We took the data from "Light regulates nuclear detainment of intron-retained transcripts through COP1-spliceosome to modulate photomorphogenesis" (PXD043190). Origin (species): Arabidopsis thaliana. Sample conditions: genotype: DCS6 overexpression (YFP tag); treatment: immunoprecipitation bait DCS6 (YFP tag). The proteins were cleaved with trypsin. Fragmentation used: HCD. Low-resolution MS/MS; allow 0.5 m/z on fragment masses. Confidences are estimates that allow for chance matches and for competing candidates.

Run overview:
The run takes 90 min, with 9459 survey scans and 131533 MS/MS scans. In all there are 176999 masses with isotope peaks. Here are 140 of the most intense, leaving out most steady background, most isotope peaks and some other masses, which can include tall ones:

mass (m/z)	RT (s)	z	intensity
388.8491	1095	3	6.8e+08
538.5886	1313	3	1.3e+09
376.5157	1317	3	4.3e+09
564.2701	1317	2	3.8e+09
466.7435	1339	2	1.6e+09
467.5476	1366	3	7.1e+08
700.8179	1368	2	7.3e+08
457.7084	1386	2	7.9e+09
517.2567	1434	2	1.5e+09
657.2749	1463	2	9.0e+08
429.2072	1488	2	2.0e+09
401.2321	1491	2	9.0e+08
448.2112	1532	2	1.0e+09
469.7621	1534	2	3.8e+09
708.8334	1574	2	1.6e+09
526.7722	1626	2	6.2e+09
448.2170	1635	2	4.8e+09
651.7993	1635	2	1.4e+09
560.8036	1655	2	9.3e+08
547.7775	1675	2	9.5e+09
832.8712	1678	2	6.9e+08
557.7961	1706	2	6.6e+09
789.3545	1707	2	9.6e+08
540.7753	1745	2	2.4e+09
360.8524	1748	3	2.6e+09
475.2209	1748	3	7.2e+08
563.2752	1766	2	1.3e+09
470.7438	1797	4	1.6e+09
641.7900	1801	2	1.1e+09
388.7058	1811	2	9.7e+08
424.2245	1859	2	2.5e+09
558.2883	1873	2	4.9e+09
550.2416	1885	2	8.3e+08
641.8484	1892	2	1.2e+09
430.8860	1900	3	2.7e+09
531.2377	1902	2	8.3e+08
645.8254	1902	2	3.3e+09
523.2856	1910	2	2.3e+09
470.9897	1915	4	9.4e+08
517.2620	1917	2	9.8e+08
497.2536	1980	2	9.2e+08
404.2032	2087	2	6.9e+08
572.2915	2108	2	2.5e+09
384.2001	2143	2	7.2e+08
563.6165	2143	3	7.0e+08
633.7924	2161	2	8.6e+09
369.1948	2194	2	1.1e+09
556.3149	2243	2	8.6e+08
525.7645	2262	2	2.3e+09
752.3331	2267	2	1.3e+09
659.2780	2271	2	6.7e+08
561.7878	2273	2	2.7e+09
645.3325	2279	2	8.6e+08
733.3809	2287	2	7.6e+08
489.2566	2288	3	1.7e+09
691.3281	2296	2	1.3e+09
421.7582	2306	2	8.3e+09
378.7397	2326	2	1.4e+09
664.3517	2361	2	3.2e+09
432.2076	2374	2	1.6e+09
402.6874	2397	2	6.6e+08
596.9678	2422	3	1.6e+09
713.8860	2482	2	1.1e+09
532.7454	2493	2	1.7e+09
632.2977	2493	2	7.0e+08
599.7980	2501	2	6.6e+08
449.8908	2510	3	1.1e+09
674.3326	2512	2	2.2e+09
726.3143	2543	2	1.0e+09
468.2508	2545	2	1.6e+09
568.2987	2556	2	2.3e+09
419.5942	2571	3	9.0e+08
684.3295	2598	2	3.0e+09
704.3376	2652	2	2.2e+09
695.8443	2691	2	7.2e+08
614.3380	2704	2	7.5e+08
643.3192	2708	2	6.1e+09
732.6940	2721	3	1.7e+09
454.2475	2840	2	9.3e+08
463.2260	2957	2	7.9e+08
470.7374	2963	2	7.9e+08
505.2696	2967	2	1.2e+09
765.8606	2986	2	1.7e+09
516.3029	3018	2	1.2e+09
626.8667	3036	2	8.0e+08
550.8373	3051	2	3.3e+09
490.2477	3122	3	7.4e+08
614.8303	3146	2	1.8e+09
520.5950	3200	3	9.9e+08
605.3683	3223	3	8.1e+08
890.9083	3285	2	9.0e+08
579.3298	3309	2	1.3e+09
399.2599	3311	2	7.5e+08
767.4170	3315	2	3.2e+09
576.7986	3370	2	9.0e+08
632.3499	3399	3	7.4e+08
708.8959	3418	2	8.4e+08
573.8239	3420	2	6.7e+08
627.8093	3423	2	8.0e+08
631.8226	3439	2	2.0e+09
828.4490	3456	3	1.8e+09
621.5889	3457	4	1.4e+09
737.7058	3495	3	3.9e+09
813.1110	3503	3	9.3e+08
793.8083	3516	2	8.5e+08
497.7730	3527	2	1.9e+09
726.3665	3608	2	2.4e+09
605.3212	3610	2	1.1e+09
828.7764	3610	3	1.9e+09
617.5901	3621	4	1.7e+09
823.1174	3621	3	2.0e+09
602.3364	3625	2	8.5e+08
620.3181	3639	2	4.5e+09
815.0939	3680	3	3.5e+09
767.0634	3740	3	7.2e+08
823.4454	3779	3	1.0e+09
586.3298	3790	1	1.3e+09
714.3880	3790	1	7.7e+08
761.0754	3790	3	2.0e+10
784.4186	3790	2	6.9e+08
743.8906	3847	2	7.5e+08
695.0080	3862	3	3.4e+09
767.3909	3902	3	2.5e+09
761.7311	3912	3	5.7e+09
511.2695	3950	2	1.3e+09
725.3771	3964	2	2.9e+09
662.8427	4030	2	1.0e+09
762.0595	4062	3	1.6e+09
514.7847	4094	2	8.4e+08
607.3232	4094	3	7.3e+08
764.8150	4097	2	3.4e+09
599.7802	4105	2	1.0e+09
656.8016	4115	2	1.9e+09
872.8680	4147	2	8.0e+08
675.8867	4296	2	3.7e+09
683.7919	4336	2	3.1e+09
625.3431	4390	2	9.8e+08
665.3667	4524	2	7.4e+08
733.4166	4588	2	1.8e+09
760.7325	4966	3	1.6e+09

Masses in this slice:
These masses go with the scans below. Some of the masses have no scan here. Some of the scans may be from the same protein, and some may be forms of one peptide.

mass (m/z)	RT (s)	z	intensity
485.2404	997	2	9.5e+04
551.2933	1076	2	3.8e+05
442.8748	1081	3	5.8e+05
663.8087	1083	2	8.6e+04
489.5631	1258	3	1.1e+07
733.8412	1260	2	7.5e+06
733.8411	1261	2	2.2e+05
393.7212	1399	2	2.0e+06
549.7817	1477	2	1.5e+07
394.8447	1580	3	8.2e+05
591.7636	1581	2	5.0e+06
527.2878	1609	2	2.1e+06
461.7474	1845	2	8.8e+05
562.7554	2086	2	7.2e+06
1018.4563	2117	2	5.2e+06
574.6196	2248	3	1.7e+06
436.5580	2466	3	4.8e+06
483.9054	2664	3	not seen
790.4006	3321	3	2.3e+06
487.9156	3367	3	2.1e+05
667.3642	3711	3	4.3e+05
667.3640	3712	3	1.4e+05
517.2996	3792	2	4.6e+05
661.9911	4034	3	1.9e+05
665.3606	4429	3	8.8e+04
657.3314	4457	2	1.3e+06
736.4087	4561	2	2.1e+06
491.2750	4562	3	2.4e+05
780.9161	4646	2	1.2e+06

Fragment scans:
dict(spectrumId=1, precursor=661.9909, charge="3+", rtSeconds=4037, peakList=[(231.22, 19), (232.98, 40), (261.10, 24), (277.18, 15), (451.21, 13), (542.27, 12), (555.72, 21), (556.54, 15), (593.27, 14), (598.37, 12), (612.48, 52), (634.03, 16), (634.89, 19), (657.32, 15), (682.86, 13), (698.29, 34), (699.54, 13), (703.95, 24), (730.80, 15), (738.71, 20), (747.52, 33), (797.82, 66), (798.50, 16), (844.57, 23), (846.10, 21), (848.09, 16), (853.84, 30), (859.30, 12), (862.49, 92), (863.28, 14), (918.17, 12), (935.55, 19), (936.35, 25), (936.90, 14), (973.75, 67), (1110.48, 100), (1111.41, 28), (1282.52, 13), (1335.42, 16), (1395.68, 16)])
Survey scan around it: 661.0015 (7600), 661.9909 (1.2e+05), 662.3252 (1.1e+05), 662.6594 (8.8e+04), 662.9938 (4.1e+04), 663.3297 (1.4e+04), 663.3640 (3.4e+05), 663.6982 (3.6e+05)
Suggested sequence: LFETVNGIHDEMFYLR 99%
Identified fragments:
mz,ion
1110.48,y8
862.49,y14^2
973.75,y7
797.82,y13^2
612.48,y9^2
232.98,a2
698.29,y11^2
747.52,y12^2
1111.41,y8 isotope
936.35,y15^2
261.10,b2
555.72,y8^2
451.21,y3
598.37,y4

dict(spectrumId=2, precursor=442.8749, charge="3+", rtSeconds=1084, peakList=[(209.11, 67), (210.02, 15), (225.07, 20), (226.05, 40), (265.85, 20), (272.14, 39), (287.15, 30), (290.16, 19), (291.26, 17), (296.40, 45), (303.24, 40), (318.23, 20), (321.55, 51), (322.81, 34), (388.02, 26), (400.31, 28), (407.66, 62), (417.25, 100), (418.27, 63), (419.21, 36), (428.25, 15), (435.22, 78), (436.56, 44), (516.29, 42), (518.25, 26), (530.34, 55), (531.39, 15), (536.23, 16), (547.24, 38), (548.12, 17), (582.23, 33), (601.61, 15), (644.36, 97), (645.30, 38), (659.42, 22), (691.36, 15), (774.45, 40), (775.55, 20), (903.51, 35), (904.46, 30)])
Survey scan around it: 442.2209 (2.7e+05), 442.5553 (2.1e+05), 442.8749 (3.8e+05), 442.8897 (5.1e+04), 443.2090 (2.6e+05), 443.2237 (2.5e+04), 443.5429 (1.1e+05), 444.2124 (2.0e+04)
Suggested sequence: RDYM[Oxidation]TPEDRK 99%
Identified fragments:
mz,ion
417.25,b3-H2O
644.36,y5
435.22,b3
418.27,y3
303.24,y2
272.14,b2
645.30,y5 isotope
547.24,y4
322.81,y5^2
582.23,b4
400.31,y3-H2O
548.12,y4 isotope

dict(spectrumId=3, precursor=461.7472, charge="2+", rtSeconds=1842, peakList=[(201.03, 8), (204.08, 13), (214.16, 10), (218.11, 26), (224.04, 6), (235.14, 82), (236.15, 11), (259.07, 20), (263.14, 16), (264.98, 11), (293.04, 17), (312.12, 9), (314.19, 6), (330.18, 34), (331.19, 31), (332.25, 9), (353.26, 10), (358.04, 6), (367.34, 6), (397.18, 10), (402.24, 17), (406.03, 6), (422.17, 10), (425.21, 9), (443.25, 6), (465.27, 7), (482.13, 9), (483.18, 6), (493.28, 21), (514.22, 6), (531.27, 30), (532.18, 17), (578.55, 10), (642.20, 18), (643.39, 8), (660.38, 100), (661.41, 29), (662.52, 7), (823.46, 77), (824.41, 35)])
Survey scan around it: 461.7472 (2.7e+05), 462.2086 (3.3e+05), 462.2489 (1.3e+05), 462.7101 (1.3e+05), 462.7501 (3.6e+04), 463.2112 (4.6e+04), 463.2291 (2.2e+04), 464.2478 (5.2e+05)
Suggested sequence: VYEEALAK 99%
Identified fragments:
mz,ion
660.38,y6
235.14,a2
823.46,y7
824.41,y7 isotope
531.27,y5
661.41,y6 isotope
218.11,y2
402.24,y4
263.14,b2
201.03,y2-NH3
314.19,y3-NH3
514.22,y5-NH3

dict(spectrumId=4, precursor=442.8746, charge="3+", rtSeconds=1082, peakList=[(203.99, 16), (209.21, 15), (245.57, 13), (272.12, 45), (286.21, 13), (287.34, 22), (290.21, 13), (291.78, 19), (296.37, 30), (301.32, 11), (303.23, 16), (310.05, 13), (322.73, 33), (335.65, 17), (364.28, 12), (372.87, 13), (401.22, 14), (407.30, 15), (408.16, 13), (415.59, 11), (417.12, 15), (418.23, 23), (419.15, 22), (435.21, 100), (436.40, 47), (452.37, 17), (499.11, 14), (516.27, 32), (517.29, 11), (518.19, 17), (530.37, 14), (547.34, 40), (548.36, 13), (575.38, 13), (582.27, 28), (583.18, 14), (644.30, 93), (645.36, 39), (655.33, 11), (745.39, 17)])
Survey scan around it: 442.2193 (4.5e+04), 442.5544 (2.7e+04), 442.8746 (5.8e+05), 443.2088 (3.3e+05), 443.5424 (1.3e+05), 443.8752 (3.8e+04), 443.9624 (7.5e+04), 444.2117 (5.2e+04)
Same precursor as scan 2 and at about the same time. Recurring here: scan 2's b2, b3, b4, y2, y3, y4, y5 and y5^2.
Suggested sequence: RDYM[Oxidation]TPEDRK 99%
Identified fragments:
mz,ion
435.21,b3
644.30,y5
272.12,b2
547.34,y4
645.36,y5 isotope
322.73,y5^2
582.27,b4
418.23,y3
291.78,b4^2
745.39,y6
303.23,y2
407.30,a3
401.22,y3-NH3
583.18,b4 isotope
548.36,y4 isotope
286.21,y2-NH3

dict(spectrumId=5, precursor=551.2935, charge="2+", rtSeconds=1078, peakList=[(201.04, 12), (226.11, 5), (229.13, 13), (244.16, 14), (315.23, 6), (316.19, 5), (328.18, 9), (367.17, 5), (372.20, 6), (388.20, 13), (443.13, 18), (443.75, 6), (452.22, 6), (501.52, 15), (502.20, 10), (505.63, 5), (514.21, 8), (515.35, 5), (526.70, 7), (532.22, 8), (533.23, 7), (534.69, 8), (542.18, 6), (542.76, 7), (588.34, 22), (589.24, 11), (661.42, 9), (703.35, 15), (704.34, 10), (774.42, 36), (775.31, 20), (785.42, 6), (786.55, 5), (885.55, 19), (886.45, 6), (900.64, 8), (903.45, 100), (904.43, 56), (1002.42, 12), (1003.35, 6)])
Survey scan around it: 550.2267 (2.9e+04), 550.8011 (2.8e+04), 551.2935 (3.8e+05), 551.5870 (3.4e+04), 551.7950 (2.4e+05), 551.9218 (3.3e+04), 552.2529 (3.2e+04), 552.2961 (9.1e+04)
Suggested sequence: VVEADSEKPK 99%
Identified fragments:
mz,ion
903.45,y8
904.43,y8 isotope
774.42,y7
588.34,y5
775.31,y7 isotope
703.35,y6
244.16,y2
388.20,y7^2
1002.42,y9
328.18,b3
514.21,b5
452.22,y8^2
1003.35,y9 isotope
372.20,y3
226.11,y2-H2O

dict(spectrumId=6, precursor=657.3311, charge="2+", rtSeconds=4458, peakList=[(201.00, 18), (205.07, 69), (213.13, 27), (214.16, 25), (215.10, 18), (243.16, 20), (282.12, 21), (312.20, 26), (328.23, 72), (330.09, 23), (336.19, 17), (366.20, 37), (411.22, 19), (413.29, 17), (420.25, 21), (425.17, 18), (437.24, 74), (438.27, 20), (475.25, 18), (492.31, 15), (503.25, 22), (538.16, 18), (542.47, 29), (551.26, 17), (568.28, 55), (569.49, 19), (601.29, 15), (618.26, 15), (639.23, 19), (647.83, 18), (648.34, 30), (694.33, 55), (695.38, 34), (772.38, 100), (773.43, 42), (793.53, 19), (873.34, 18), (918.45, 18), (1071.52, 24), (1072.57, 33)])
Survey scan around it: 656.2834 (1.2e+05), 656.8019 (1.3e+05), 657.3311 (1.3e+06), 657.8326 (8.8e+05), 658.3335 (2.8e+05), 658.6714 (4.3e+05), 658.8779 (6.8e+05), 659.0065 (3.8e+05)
Suggested sequence: VIDITPGPNAMW 99%
Identified fragments:
mz,ion
772.38,y7
328.23,b3
205.07,y1
773.43,y7 isotope
648.34,p-H2O^2
542.47,b5
213.13,b2
503.25,y4-H2O
639.23,b6
793.53,b8
873.34,y8
336.19,y2
413.29,a4
601.29,y5-NH3
618.26,y5

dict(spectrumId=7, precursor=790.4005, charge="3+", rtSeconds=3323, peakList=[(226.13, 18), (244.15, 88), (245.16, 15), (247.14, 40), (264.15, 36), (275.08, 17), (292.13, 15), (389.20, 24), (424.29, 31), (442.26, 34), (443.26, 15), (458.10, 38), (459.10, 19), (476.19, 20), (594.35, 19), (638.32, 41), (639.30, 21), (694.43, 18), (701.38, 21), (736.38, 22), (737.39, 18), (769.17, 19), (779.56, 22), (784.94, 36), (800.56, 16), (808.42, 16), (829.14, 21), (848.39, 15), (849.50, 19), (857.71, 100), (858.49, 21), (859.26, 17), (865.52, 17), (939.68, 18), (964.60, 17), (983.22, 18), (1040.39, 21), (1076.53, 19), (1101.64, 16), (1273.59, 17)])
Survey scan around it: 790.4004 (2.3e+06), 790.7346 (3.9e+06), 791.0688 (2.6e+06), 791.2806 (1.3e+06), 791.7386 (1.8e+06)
Suggested sequence: QYNSYGGGAAGLEHVQVPVPTPK 99%
Identified fragments:
mz,ion
857.71,y18^2
244.15,y2
638.32,y6
247.14,b4^2
264.15,a2
442.26,y4
424.29,y4-H2O
389.20,b3-NH3
736.38,y14^2
829.14,y17^2
639.30,y6 isotope
701.38,y13^2
476.19,b4-NH3
694.43,b14-H2O^2
226.13,y2-H2O
964.60,y9 or b19^2
275.08,b2-NH3
865.52,y8
800.56,y16^2
1101.64,y10
848.39,y8-NH3 or y18-H2O^2
292.13,b2

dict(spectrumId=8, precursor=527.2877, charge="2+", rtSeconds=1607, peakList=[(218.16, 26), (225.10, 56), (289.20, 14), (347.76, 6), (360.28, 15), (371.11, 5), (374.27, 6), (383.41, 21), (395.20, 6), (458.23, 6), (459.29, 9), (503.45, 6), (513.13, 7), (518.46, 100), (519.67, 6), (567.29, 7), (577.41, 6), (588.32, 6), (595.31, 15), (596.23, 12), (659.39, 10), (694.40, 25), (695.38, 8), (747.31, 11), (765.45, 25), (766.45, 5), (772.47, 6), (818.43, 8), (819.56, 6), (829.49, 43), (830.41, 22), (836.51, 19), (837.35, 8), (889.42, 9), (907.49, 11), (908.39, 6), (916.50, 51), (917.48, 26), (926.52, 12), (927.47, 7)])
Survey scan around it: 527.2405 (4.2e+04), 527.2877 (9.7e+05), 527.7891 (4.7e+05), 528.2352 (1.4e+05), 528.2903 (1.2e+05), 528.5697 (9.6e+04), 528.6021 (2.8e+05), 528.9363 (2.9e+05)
Suggested sequence: HSGLAEVAAAK 99%
Identified fragments:
mz,ion
518.46,p-H2O^2
225.10,b2
916.50,y10
829.49,y9
218.16,y2
917.48,y10 isotope
765.45,b8
694.40,b7
830.41,y9 isotope
383.41,b8^2
836.51,b9
360.28,y4
595.31,b6
289.20,y3
907.49,b10
747.31,b8-H2O
659.39,y7
459.29,y5
889.42,b10-H2O
837.35,b9 isotope
818.43,b9-H2O
695.38,b7 isotope
567.29,a6
395.20,b4
908.39,b10 isotope
588.32,y6
772.47,y8
347.76,b7^2
577.41,b6-H2O
766.45,b8 isotope

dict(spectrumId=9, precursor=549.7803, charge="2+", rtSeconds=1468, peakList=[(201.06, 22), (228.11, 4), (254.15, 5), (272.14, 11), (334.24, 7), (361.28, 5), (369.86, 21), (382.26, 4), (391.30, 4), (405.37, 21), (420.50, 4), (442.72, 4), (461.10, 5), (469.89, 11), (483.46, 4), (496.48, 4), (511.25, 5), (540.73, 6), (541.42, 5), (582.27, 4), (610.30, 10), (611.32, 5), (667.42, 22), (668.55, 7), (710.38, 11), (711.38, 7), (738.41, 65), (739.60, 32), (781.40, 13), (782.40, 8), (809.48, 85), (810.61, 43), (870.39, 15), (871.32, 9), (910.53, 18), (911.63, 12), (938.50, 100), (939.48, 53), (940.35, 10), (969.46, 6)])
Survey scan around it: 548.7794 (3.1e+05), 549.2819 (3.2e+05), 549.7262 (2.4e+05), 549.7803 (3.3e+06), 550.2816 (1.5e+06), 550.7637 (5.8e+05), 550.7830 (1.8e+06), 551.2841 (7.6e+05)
Suggested sequence: RPQEVGAAEAA 99%
Identified fragments:
mz,ion
938.50,b9
809.48,b8
738.41,b7
939.48,b9 isotope
810.61,b8 isotope
739.60,b7 isotope
667.42,b6
405.37,b8^2
369.86,b7^2
910.53,a9
710.38,a7
272.14,y3-H2O
469.89,b9^2
610.30,b5
334.24,b6^2
668.55,b6 isotope
540.73,p-H2O^2
511.25,b4
361.28,y4
254.15,b2
582.27,a5
382.26,b3

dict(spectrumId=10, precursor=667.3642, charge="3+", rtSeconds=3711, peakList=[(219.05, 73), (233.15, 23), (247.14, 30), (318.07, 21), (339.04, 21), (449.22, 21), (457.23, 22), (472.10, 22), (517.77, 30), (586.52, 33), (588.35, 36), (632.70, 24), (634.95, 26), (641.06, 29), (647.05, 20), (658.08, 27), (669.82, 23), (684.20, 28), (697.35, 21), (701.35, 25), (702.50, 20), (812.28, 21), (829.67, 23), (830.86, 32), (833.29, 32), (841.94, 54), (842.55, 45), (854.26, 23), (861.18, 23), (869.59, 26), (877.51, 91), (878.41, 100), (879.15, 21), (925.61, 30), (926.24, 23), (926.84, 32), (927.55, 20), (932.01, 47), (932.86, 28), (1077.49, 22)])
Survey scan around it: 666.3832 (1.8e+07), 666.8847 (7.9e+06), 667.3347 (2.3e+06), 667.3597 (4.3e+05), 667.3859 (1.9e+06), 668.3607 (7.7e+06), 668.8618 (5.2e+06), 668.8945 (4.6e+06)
Suggested sequence: M[Oxidation]VAQRPLLMDQLNLVSR 99%
Identified fragments:
mz,ion
877.51,y15^2
219.05,a2
841.94,y14^2
588.35,y5
586.52,b10^2
926.84,y16^2
247.14,b2
925.61,b8
701.35,y6
829.67,y7
861.18,b15-H2O^2
457.23,y4-NH3
318.07,b3
812.28,b7 or b14-NH3^2

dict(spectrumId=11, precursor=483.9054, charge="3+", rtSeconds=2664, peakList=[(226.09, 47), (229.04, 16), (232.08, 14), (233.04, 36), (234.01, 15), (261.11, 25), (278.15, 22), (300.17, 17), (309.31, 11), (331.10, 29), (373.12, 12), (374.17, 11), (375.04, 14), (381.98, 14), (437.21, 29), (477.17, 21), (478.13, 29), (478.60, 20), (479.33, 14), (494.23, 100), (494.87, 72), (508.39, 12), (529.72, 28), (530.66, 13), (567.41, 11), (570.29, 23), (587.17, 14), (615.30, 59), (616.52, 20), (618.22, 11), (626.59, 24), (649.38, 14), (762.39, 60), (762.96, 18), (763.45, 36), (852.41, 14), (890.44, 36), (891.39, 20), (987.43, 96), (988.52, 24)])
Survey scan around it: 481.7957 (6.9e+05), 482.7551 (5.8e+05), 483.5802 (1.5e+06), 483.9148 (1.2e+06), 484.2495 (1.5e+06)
Suggested sequence: YNNAPQFHFVGR 99%
Identified fragments:
mz,ion
494.23,y8^2
987.43,y8
762.39,y6
615.30,y5
890.44,y7
331.10,y3
529.72,y9^2
261.11,b2-NH3
988.52,y8 isotope
278.15,b2
891.39,y7 isotope
232.08,y2
375.04,b3-NH3
381.98,y6^2
587.17,y10^2

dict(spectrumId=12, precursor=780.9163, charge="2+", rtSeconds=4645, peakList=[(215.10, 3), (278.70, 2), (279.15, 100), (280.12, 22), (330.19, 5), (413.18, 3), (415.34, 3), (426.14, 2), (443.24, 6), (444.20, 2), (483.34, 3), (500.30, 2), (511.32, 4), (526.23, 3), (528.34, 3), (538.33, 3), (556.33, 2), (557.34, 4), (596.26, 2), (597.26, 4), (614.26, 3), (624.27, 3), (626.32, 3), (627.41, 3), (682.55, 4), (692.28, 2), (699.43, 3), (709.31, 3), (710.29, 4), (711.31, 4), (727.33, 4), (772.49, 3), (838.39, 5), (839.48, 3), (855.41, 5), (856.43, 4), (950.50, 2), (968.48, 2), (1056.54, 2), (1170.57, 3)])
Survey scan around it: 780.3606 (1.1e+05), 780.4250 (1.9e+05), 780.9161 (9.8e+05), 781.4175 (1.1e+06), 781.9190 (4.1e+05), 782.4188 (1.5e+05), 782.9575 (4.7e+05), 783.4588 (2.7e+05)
Suggested sequence: TLDLIGNQISGGIPY 99%
Identified fragments:
mz,ion
279.15,y2
443.24,b4
330.19,b3
855.41,b8
838.39,b8-NH3
727.33,b7
710.29,b7-NH3
699.43,a7
839.48,b8-NH3 isotope
538.33,b5-H2O
709.31,b7-H2O
528.34,a5
215.10,b2
415.34,a4
556.33,b5
968.48,b9
950.50,b9-H2O

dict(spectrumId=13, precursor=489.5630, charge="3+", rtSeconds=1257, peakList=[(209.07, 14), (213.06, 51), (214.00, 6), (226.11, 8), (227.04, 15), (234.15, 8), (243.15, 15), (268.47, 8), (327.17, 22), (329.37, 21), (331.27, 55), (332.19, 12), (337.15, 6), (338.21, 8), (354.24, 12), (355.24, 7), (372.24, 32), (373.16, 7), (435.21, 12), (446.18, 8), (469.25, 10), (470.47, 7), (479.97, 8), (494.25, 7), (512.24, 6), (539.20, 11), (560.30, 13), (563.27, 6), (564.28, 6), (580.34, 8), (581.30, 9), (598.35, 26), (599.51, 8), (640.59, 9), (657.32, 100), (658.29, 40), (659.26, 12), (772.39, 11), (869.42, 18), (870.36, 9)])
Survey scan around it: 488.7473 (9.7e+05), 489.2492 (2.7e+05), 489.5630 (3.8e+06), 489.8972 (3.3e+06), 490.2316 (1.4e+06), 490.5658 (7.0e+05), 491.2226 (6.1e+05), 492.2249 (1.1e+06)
Suggested sequence: NKEPEPDPNDPSK 99%
Identified fragments:
mz,ion
657.32,y6
331.27,y3
658.29,y6 isotope
372.24,b3
598.35,b5
329.37,y6^2
869.42,y8
243.15,b2
560.30,y5
354.24,b3-H2O
435.21,y8^2
772.39,y7
469.25,b4
870.36,y8 isotope
581.30,b5-NH3
234.15,y2
446.18,y4
580.34,b5-H2O
599.51,b5 isotope
226.11,b2-NH3
373.16,b3 isotope

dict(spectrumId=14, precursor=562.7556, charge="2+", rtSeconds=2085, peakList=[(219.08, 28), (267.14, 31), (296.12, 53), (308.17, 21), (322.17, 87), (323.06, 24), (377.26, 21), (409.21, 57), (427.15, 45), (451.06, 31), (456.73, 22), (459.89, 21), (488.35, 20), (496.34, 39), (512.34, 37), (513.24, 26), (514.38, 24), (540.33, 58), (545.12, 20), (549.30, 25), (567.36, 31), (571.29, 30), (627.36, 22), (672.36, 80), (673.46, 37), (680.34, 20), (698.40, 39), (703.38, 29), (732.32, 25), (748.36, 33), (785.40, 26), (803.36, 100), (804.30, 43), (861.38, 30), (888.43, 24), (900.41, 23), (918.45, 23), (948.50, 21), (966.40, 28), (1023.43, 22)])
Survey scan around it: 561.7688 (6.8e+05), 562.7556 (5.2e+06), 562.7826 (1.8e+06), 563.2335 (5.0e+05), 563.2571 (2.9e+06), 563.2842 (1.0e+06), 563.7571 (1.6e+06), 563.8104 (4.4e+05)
Suggested sequence: TGYMTGHISAS 99%
Identified fragments:
mz,ion
803.36,y8
322.17,b3
672.36,y7
804.30,y8 isotope
673.46,y7 isotope
512.34,y10^2
748.36,b7
861.38,b8
571.29,y6
966.40,y9
785.40,y8-H2O
1023.43,y10
377.26,y4
948.50,b9

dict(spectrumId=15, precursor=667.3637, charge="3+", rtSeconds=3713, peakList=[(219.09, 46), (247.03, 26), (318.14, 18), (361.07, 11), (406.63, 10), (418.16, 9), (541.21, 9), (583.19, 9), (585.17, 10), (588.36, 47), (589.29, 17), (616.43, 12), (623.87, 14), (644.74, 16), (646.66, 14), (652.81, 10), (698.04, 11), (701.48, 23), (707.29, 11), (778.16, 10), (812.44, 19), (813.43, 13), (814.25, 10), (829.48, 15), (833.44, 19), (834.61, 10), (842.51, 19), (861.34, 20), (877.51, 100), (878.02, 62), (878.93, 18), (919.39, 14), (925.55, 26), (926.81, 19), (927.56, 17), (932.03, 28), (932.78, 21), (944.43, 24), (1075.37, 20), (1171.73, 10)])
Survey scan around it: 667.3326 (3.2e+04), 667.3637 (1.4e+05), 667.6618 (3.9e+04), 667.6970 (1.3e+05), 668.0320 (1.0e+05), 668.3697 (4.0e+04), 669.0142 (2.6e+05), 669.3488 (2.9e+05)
Same precursor as scan 10 and at about the same time. Recurring here: that scan's b2, b3, b8, y5, y6, y7 and y15^2.
Suggested sequence: M[Oxidation]VAQRPLLMDQLNLVSR 99%
Identified fragments:
mz,ion
877.51,y15^2
588.36,y5
219.09,a2
925.55,b8
247.03,b2
944.43,y8
701.48,y6
812.44,b7
318.14,b3
589.29,y5 isotope
829.48,y7
813.43,b7 isotope
707.29,b12^2
361.07,y3
698.04,b12-H2O^2
778.16,y13^2
1171.73,b10
406.63,b7^2
418.16,a4

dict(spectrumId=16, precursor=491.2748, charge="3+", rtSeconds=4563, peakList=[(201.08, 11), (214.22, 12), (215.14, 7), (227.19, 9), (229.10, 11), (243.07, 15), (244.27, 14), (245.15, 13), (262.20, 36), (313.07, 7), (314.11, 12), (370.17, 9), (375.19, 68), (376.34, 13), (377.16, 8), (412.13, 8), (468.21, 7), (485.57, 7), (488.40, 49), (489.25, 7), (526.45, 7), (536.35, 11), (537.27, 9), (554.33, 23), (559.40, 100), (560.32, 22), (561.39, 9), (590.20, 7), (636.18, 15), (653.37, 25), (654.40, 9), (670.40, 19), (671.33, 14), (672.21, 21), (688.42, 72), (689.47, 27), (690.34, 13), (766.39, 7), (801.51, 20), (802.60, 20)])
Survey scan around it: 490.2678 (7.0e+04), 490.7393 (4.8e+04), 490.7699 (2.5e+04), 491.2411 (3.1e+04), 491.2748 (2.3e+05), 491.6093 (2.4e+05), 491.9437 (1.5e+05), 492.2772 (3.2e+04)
Suggested sequence: QIQDSVLEAILSR 99%
Identified fragments:
mz,ion
559.40,y5
688.42,y6
375.19,y3
488.40,y4
262.20,y2
689.47,y6 isotope
653.37,b6-H2O
554.33,b5-H2O
560.32,y5 isotope
801.51,y7
670.40,y6-H2O
376.34,y3 isotope
214.22,a2
370.17,b3
654.40,b6-H2O isotope
468.21,b4-NH3
766.39,b7-H2O
489.25,y4 isotope

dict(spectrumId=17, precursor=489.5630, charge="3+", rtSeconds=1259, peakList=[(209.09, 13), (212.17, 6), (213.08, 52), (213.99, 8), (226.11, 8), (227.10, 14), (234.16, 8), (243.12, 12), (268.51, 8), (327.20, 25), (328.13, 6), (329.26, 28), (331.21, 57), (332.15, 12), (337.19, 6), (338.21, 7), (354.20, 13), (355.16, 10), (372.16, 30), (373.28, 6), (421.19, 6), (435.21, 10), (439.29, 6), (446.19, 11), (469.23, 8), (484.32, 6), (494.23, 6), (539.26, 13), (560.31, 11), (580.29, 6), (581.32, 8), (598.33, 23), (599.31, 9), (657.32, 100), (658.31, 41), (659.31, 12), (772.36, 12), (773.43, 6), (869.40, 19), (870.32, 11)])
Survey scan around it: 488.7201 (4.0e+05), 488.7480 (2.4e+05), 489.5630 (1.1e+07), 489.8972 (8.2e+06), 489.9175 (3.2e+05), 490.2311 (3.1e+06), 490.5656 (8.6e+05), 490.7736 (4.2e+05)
Same precursor as scan 13 and at about the same time. The peaks in common include scan 13's y3, y4, y5, y6, y6^2, y7, y8 and y8^2.
Suggested sequence: NKEPEPDPNDPSK 99%
Identified fragments:
mz,ion
657.32,y6
331.21,y3
658.31,y6 isotope
372.16,b3
329.26,y6^2
598.33,b5
869.40,y8
354.20,b3-H2O
539.26,y10-H2O^2
243.12,b2
772.36,y7
560.31,y5
870.32,y8 isotope
446.19,y4
435.21,y8^2
599.31,b5 isotope
469.23,b4
226.11,b2-NH3
581.32,b5-NH3
234.16,y2
580.29,b5-H2O
373.28,b3 isotope
773.43,y7 isotope

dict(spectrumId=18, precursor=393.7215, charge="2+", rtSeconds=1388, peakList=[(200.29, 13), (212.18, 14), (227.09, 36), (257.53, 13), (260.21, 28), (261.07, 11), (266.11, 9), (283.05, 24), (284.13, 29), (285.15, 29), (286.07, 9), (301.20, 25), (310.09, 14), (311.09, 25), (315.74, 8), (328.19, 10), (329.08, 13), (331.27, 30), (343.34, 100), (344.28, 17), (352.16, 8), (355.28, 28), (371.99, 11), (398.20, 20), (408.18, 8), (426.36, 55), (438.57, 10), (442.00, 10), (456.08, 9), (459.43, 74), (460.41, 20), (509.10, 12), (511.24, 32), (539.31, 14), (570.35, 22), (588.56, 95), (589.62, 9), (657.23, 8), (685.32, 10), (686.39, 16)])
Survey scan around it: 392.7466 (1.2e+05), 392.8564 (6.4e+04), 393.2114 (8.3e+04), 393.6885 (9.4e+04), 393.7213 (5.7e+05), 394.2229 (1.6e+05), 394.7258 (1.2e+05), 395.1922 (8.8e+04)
Suggested sequence: TPEGAALK 98%
Identified fragments:
mz,ion
343.34,y7^2
588.56,y6
459.43,y5
331.27,y3
260.21,y2
460.41,y5 isotope
310.09,b3-H2O
685.32,y7
328.19,b3
589.62,y6 isotope
456.08,b5

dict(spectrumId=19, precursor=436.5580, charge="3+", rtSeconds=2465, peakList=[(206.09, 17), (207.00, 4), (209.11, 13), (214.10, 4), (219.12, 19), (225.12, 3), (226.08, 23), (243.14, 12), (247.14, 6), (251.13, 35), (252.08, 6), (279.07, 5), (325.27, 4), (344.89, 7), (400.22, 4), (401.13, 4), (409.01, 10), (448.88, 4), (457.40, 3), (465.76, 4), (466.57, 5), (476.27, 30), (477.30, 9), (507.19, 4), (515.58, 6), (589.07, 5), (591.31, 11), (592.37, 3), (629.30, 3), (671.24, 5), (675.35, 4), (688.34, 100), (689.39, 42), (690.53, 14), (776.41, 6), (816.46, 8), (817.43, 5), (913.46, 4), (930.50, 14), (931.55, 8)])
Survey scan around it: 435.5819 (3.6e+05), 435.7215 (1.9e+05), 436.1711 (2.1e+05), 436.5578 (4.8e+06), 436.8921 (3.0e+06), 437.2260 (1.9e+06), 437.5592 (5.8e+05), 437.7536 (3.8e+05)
Suggested sequence: MFVNKPDGMIR 99%
Identified fragments:
mz,ion
688.34,y6
689.39,y6 isotope
251.13,a2
476.27,y4
930.50,y8
591.31,y5
409.01,y7^2
477.30,y4 isotope
816.46,y7
931.55,y8 isotope
344.89,y6^2
279.07,b2
817.43,y7 isotope
589.07,y10^2
465.76,y8^2
913.46,y8-NH3
592.37,y5 isotope

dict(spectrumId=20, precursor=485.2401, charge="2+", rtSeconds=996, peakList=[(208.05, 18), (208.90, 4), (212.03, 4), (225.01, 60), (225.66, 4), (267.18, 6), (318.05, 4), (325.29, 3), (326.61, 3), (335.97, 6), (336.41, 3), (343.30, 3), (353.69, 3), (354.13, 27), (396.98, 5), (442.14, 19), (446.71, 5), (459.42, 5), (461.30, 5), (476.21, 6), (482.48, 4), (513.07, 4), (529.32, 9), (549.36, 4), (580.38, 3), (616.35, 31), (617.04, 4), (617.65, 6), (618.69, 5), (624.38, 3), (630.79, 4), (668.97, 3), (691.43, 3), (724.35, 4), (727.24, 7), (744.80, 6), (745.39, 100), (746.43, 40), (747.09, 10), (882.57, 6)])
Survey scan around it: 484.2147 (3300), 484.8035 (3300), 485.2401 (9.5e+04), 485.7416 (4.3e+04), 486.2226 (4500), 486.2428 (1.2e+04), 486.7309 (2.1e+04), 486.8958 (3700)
Suggested sequence: SHESSPVAR 99%
Identified fragments:
mz,ion
745.39,y7
225.01,b2
746.43,y7 isotope
616.35,y6
354.13,b3
442.14,y4 or y8^2
208.05,b2-NH3
529.32,y5
476.21,p-H2O^2
882.57,y8
724.35,b7

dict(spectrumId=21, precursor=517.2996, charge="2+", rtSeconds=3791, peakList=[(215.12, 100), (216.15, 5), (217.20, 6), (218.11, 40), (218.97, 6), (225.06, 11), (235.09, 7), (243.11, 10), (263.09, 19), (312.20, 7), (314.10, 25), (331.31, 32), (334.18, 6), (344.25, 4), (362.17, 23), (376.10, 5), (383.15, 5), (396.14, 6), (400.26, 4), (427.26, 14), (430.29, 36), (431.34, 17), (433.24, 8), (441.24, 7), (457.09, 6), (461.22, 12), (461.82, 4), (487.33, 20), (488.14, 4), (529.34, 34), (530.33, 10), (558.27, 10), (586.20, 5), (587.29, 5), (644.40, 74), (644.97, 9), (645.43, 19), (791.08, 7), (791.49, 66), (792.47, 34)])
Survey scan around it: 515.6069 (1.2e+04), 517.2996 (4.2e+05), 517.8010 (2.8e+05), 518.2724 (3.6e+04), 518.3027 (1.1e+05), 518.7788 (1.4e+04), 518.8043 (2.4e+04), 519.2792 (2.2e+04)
Suggested sequence: ELFDVVIAK 99%
Identified fragments:
mz,ion
215.12,a2
644.40,y6
791.49,y7
218.11,y2
430.29,y4
529.34,y5
792.47,y7 isotope
331.31,y3
362.17,a3
487.33,b4-H2O
225.06,b2-H2O
530.33,y5 isotope
243.11,b2
396.14,y7^2
586.20,b5-H2O
488.14,b4-H2O isotope

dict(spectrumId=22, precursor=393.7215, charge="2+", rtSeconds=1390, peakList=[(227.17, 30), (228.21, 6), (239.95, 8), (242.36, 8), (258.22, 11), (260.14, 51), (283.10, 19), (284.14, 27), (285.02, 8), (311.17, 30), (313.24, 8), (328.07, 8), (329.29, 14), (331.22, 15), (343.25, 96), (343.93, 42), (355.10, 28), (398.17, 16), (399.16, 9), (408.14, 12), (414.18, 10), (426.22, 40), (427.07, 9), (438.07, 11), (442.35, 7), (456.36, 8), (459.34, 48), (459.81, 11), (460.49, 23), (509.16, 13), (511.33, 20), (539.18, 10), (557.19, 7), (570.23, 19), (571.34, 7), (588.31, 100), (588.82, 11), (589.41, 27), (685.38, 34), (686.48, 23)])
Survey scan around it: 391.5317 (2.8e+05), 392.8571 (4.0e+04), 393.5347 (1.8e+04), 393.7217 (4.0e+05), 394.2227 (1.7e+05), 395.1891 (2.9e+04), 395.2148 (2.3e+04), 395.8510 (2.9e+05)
Same precursor as scan 18 and at about the same time. The peaks in common include that scan's b3, b5, y2, y3, y5, y6, y7 and y7^2.
Suggested sequence: TPEGAALK 99%
Identified fragments:
mz,ion
588.31,y6
343.25,y7^2
260.14,y2
459.34,y5
685.38,y7
331.22,y3
509.16,b6-H2O
328.07,b3
456.36,b5
313.24,y3-H2O
442.35,y5-NH3

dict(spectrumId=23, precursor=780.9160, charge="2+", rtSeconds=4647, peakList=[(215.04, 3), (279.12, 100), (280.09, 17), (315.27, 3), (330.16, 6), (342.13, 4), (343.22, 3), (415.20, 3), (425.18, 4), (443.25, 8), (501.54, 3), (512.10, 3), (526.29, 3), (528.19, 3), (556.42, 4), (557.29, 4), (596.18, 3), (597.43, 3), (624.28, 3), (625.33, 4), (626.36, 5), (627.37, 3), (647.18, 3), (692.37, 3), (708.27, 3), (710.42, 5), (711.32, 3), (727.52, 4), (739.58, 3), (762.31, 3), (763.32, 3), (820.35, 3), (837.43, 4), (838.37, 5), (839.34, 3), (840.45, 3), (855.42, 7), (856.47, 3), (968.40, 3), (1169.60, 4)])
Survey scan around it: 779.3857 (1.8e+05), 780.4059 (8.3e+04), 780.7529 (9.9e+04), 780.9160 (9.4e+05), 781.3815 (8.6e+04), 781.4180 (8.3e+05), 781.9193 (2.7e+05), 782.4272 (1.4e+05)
The same precursor as scan 12 and at about the same time. The peaks in common include that scan's b2, b3, b4, b5, b7, b8, b9 and y2.
Suggested sequence: TLDLIGNQISGGIPY 99%
Identified fragments:
mz,ion
279.12,y2
443.25,b4
855.42,b8
330.16,b3
838.37,b8-NH3
710.42,b7-NH3
727.52,b7
556.42,b5
837.43,b8-H2O
1169.60,b12
425.18,b4-H2O
968.40,b9
856.47,b8 isotope
839.34,b8-NH3 isotope
415.20,a4
215.04,b2

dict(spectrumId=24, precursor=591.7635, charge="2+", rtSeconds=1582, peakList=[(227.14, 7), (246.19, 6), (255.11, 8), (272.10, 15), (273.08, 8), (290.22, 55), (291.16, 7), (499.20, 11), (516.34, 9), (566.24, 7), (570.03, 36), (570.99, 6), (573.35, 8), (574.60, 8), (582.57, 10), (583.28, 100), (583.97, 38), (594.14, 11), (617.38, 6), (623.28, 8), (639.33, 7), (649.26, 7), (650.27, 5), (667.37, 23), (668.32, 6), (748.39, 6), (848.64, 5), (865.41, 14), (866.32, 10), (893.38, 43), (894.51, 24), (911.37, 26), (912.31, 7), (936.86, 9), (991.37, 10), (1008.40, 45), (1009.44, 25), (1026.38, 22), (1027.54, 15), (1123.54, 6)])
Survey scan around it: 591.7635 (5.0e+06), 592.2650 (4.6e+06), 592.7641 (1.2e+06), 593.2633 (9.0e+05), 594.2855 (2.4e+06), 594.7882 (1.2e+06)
Suggested sequence: RDYMTPEDR 99%
Identified fragments:
mz,ion
290.22,y2
1008.40,b8
893.38,b7
911.37,y7
1009.44,b8 isotope
894.51,b7 isotope
667.37,b5
1026.38,y8
272.10,b2
1027.54,y8 isotope
865.41,a7
499.20,y4-NH3
991.37,b8-NH3
582.57,p-H2O^2
516.34,y4
255.11,b2-NH3
639.33,a5
649.26,b5-H2O
566.24,b4
912.31,y7 isotope
748.39,y6
617.38,y5
668.32,b5 isotope

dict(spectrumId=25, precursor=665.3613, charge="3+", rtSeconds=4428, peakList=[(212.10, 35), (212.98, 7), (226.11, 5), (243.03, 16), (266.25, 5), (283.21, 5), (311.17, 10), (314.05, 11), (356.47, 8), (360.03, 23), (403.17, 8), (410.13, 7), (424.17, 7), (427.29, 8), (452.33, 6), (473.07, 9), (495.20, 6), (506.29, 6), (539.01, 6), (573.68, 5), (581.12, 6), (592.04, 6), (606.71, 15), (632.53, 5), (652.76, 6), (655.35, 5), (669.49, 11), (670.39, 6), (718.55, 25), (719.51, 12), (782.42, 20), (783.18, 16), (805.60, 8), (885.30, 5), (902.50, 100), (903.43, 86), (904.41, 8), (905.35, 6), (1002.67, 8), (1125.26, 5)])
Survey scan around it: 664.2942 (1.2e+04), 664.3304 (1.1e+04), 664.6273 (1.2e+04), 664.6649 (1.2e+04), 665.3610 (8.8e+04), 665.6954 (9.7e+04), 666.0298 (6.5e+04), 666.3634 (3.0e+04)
Suggested sequence: NQIIEALPNVPSPDLAFR 99%
Identified fragments:
mz,ion
902.50,y8
718.55,y6
360.03,y6^2
782.42,b7
243.03,b2
606.71,y11^2
719.51,y6 isotope
669.49,b6
311.17,y5^2
403.17,y7^2
356.47,b3
805.60,y7
670.39,b6 isotope
506.29,y4
226.11,b2-NH3

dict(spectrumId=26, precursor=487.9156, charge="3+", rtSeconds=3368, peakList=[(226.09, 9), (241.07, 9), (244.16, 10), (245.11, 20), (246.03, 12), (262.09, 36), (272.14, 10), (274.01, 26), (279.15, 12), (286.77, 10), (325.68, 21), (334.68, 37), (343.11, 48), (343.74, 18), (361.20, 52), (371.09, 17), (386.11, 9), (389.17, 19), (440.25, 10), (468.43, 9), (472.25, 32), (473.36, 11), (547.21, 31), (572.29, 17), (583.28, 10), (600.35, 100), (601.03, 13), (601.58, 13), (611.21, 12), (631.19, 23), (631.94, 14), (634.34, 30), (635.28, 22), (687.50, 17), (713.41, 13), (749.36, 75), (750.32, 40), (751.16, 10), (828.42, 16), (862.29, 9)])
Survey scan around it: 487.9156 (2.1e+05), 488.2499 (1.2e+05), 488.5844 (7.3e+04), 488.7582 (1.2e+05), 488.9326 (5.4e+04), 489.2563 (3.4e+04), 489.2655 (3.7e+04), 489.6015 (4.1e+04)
Suggested sequence: SLRDQLDSWVDK 99%
Identified fragments:
mz,ion
600.35,b5
749.36,y6
361.20,y3
750.32,y6 isotope
262.09,y2
472.25,b4
547.21,y4
634.34,y5
631.19,y10^2
245.11,y2-NH3
572.29,a5
828.42,b7
601.03,b10^2
713.41,b6
473.36,b4 isotope
244.16,y2-H2O
583.28,b5-NH3
862.29,y7

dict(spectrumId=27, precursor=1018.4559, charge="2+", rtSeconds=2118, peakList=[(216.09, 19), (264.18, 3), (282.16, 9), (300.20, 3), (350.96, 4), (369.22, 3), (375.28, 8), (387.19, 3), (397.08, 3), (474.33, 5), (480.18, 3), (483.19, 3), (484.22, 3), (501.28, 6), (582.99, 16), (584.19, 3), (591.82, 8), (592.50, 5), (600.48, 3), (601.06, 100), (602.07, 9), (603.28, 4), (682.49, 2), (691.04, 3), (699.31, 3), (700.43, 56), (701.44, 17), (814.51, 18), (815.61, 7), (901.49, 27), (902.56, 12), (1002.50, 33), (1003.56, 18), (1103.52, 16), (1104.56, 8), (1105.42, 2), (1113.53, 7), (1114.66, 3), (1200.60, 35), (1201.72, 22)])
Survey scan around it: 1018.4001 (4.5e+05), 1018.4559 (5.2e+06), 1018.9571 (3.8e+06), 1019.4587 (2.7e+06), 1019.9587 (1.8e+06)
Suggested sequence: not identified

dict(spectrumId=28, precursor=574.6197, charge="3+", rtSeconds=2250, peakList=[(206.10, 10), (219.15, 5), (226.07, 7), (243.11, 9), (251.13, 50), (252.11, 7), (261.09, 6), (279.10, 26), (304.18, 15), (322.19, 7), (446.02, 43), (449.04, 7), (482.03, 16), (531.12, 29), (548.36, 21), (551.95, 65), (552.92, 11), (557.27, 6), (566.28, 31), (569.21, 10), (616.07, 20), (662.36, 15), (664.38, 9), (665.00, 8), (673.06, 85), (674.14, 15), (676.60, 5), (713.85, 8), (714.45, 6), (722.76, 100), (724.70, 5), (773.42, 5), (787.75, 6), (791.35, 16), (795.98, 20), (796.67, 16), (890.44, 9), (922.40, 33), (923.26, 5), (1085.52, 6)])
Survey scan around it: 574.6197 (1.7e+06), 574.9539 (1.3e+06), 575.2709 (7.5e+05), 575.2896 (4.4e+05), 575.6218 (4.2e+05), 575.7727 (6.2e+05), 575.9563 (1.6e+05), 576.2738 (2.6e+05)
Relative to scan 19, the neutral mass is about 414.19 Da heavier. Recurring here: that scan's b2. Shifted by that mass, divided by the ion's charge: scan 19's y4 to 890.44 (y7 here), y6^2 to 551.95 (y9^2 here), y7^2 to 616.07 (y10^2 here), y8^2 to 673.06 (y11^2 here), y10^2 to 795.98 (y13^2 here).
Suggested sequence: MFVNKPDGMIREER 99%
Identified fragments:
mz,ion
722.76,y12^2
673.06,y11^2
551.95,y9^2
251.13,a2
446.02,y7^2
531.12,y13^3
279.10,b2
616.07,y10^2
795.98,y13^2
482.03,y12^3
304.18,y2
890.44,y7
713.85,y12-NH3^2 or y12-H2O^2
449.04,y11^3
261.09,b2-H2O
1085.52,y9-NH3

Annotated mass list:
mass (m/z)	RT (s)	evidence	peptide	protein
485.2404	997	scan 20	SHESSPVAR	PP2AB1
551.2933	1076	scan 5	VVEADSEKPK	KEA1
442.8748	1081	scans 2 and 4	RDYM[Oxidation]TPEDRK	TIC100
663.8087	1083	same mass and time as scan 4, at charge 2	RDYM[Oxidation]TPEDRK	TIC100
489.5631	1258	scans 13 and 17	NKEPEPDPNDPSK	TIC100
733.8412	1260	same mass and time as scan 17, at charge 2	NKEPEPDPNDPSK	TIC100
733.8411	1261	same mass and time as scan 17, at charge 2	NKEPEPDPNDPSK	TIC100
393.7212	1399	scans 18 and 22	TPEGAALK	CEQORH
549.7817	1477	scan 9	RPQEVGAAEAA	CEQORH
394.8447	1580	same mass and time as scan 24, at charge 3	RDYMTPEDR	TIC100
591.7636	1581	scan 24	RDYMTPEDR	TIC100
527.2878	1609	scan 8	HSGLAEVAAAK	TIC100
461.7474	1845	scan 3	VYEEALAK	KEA1
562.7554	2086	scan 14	TGYMTGHISAS	Leucine-rich repeat-containing N-terminal plant-type domain-containing protein (A0A654F948)
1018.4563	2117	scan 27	no label	-
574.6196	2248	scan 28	MFVNKPDGMIREER	TIC100
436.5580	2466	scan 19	MFVNKPDGMIR	TIC100
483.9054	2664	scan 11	YNNAPQFHFVGR	Auxin-responsive GH3 family protein (F4K2J2)
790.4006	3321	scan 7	QYNSYGGGAAGLEHVQVPVPTPK	CEQORH
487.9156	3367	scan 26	SLRDQLDSWVDK	RPN9B
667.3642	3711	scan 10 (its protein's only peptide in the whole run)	M[Oxidation]VAQRPLLMDQLNLVSR	F21J9.22 (Q9FYK8) (rests on one peptide)
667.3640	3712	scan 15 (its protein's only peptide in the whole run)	M[Oxidation]VAQRPLLMDQLNLVSR	F21J9.22 (Q9FYK8) (rests on one peptide)
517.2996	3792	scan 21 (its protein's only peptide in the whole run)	ELFDVVIAK	HAD-superfamily hydrolase, subfamily IG, 5'-nucleotidase (A0A178VR03) (rests on one peptide)
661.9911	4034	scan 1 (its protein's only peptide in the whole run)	LFETVNGIHDEMFYLR	At1g14010 (rests on one peptide)
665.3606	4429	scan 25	NQIIEALPNVPSPDLAFR	VPS35A
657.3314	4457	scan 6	VIDITPGPNAMW	CEQORH
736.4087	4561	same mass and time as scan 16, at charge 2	QIQDSVLEAILSR	Auxin-responsive GH3 family protein (F4K2J2)
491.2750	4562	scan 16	QIQDSVLEAILSR	Auxin-responsive GH3 family protein (F4K2J2)
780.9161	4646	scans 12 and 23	TLDLIGNQISGGIPY	Leucine-rich repeat-containing N-terminal plant-type domain-containing protein (A0A654F948)

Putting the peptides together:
- Scans 2, 4, 8, 13, 17, 19, 24 and 28: 6 peptides of Protein TIC 100 (TIC100, Q8LPR8). These scans cover residues 286-295, 383-393, 396-409 and 491-503 of its 871 residues.
- Scans 3 and 5: 2 peptides of K(+) efflux antiporter 1, chloroplastic (KEA1, Q9ZTZ7). These scans cover residues 201-208 and 440-449 of its 1193 residues.
- Scans 6, 7, 9, 18 and 22: 4 peptides of Chloroplast envelope quinone oxidoreductase homolog (CEQORH, Q9SV68). These scans cover residues 10-32, 119-129, 208-215 and 247-258 of its 329 residues.
- Scans 11 and 16: 2 peptides of Auxin-responsive GH3 family protein (At5g13360, F4K2J2). These scans cover residues 104-116 and 493-504 of its 672 residues.
- Scans 12, 14 and 23: 2 peptides of Leucine-rich repeat-containing N-terminal plant-type domain-containing protein (AN1_LOCUS13511, A0A654F948). These scans cover residues 87-97 and 131-145 of its 365 residues.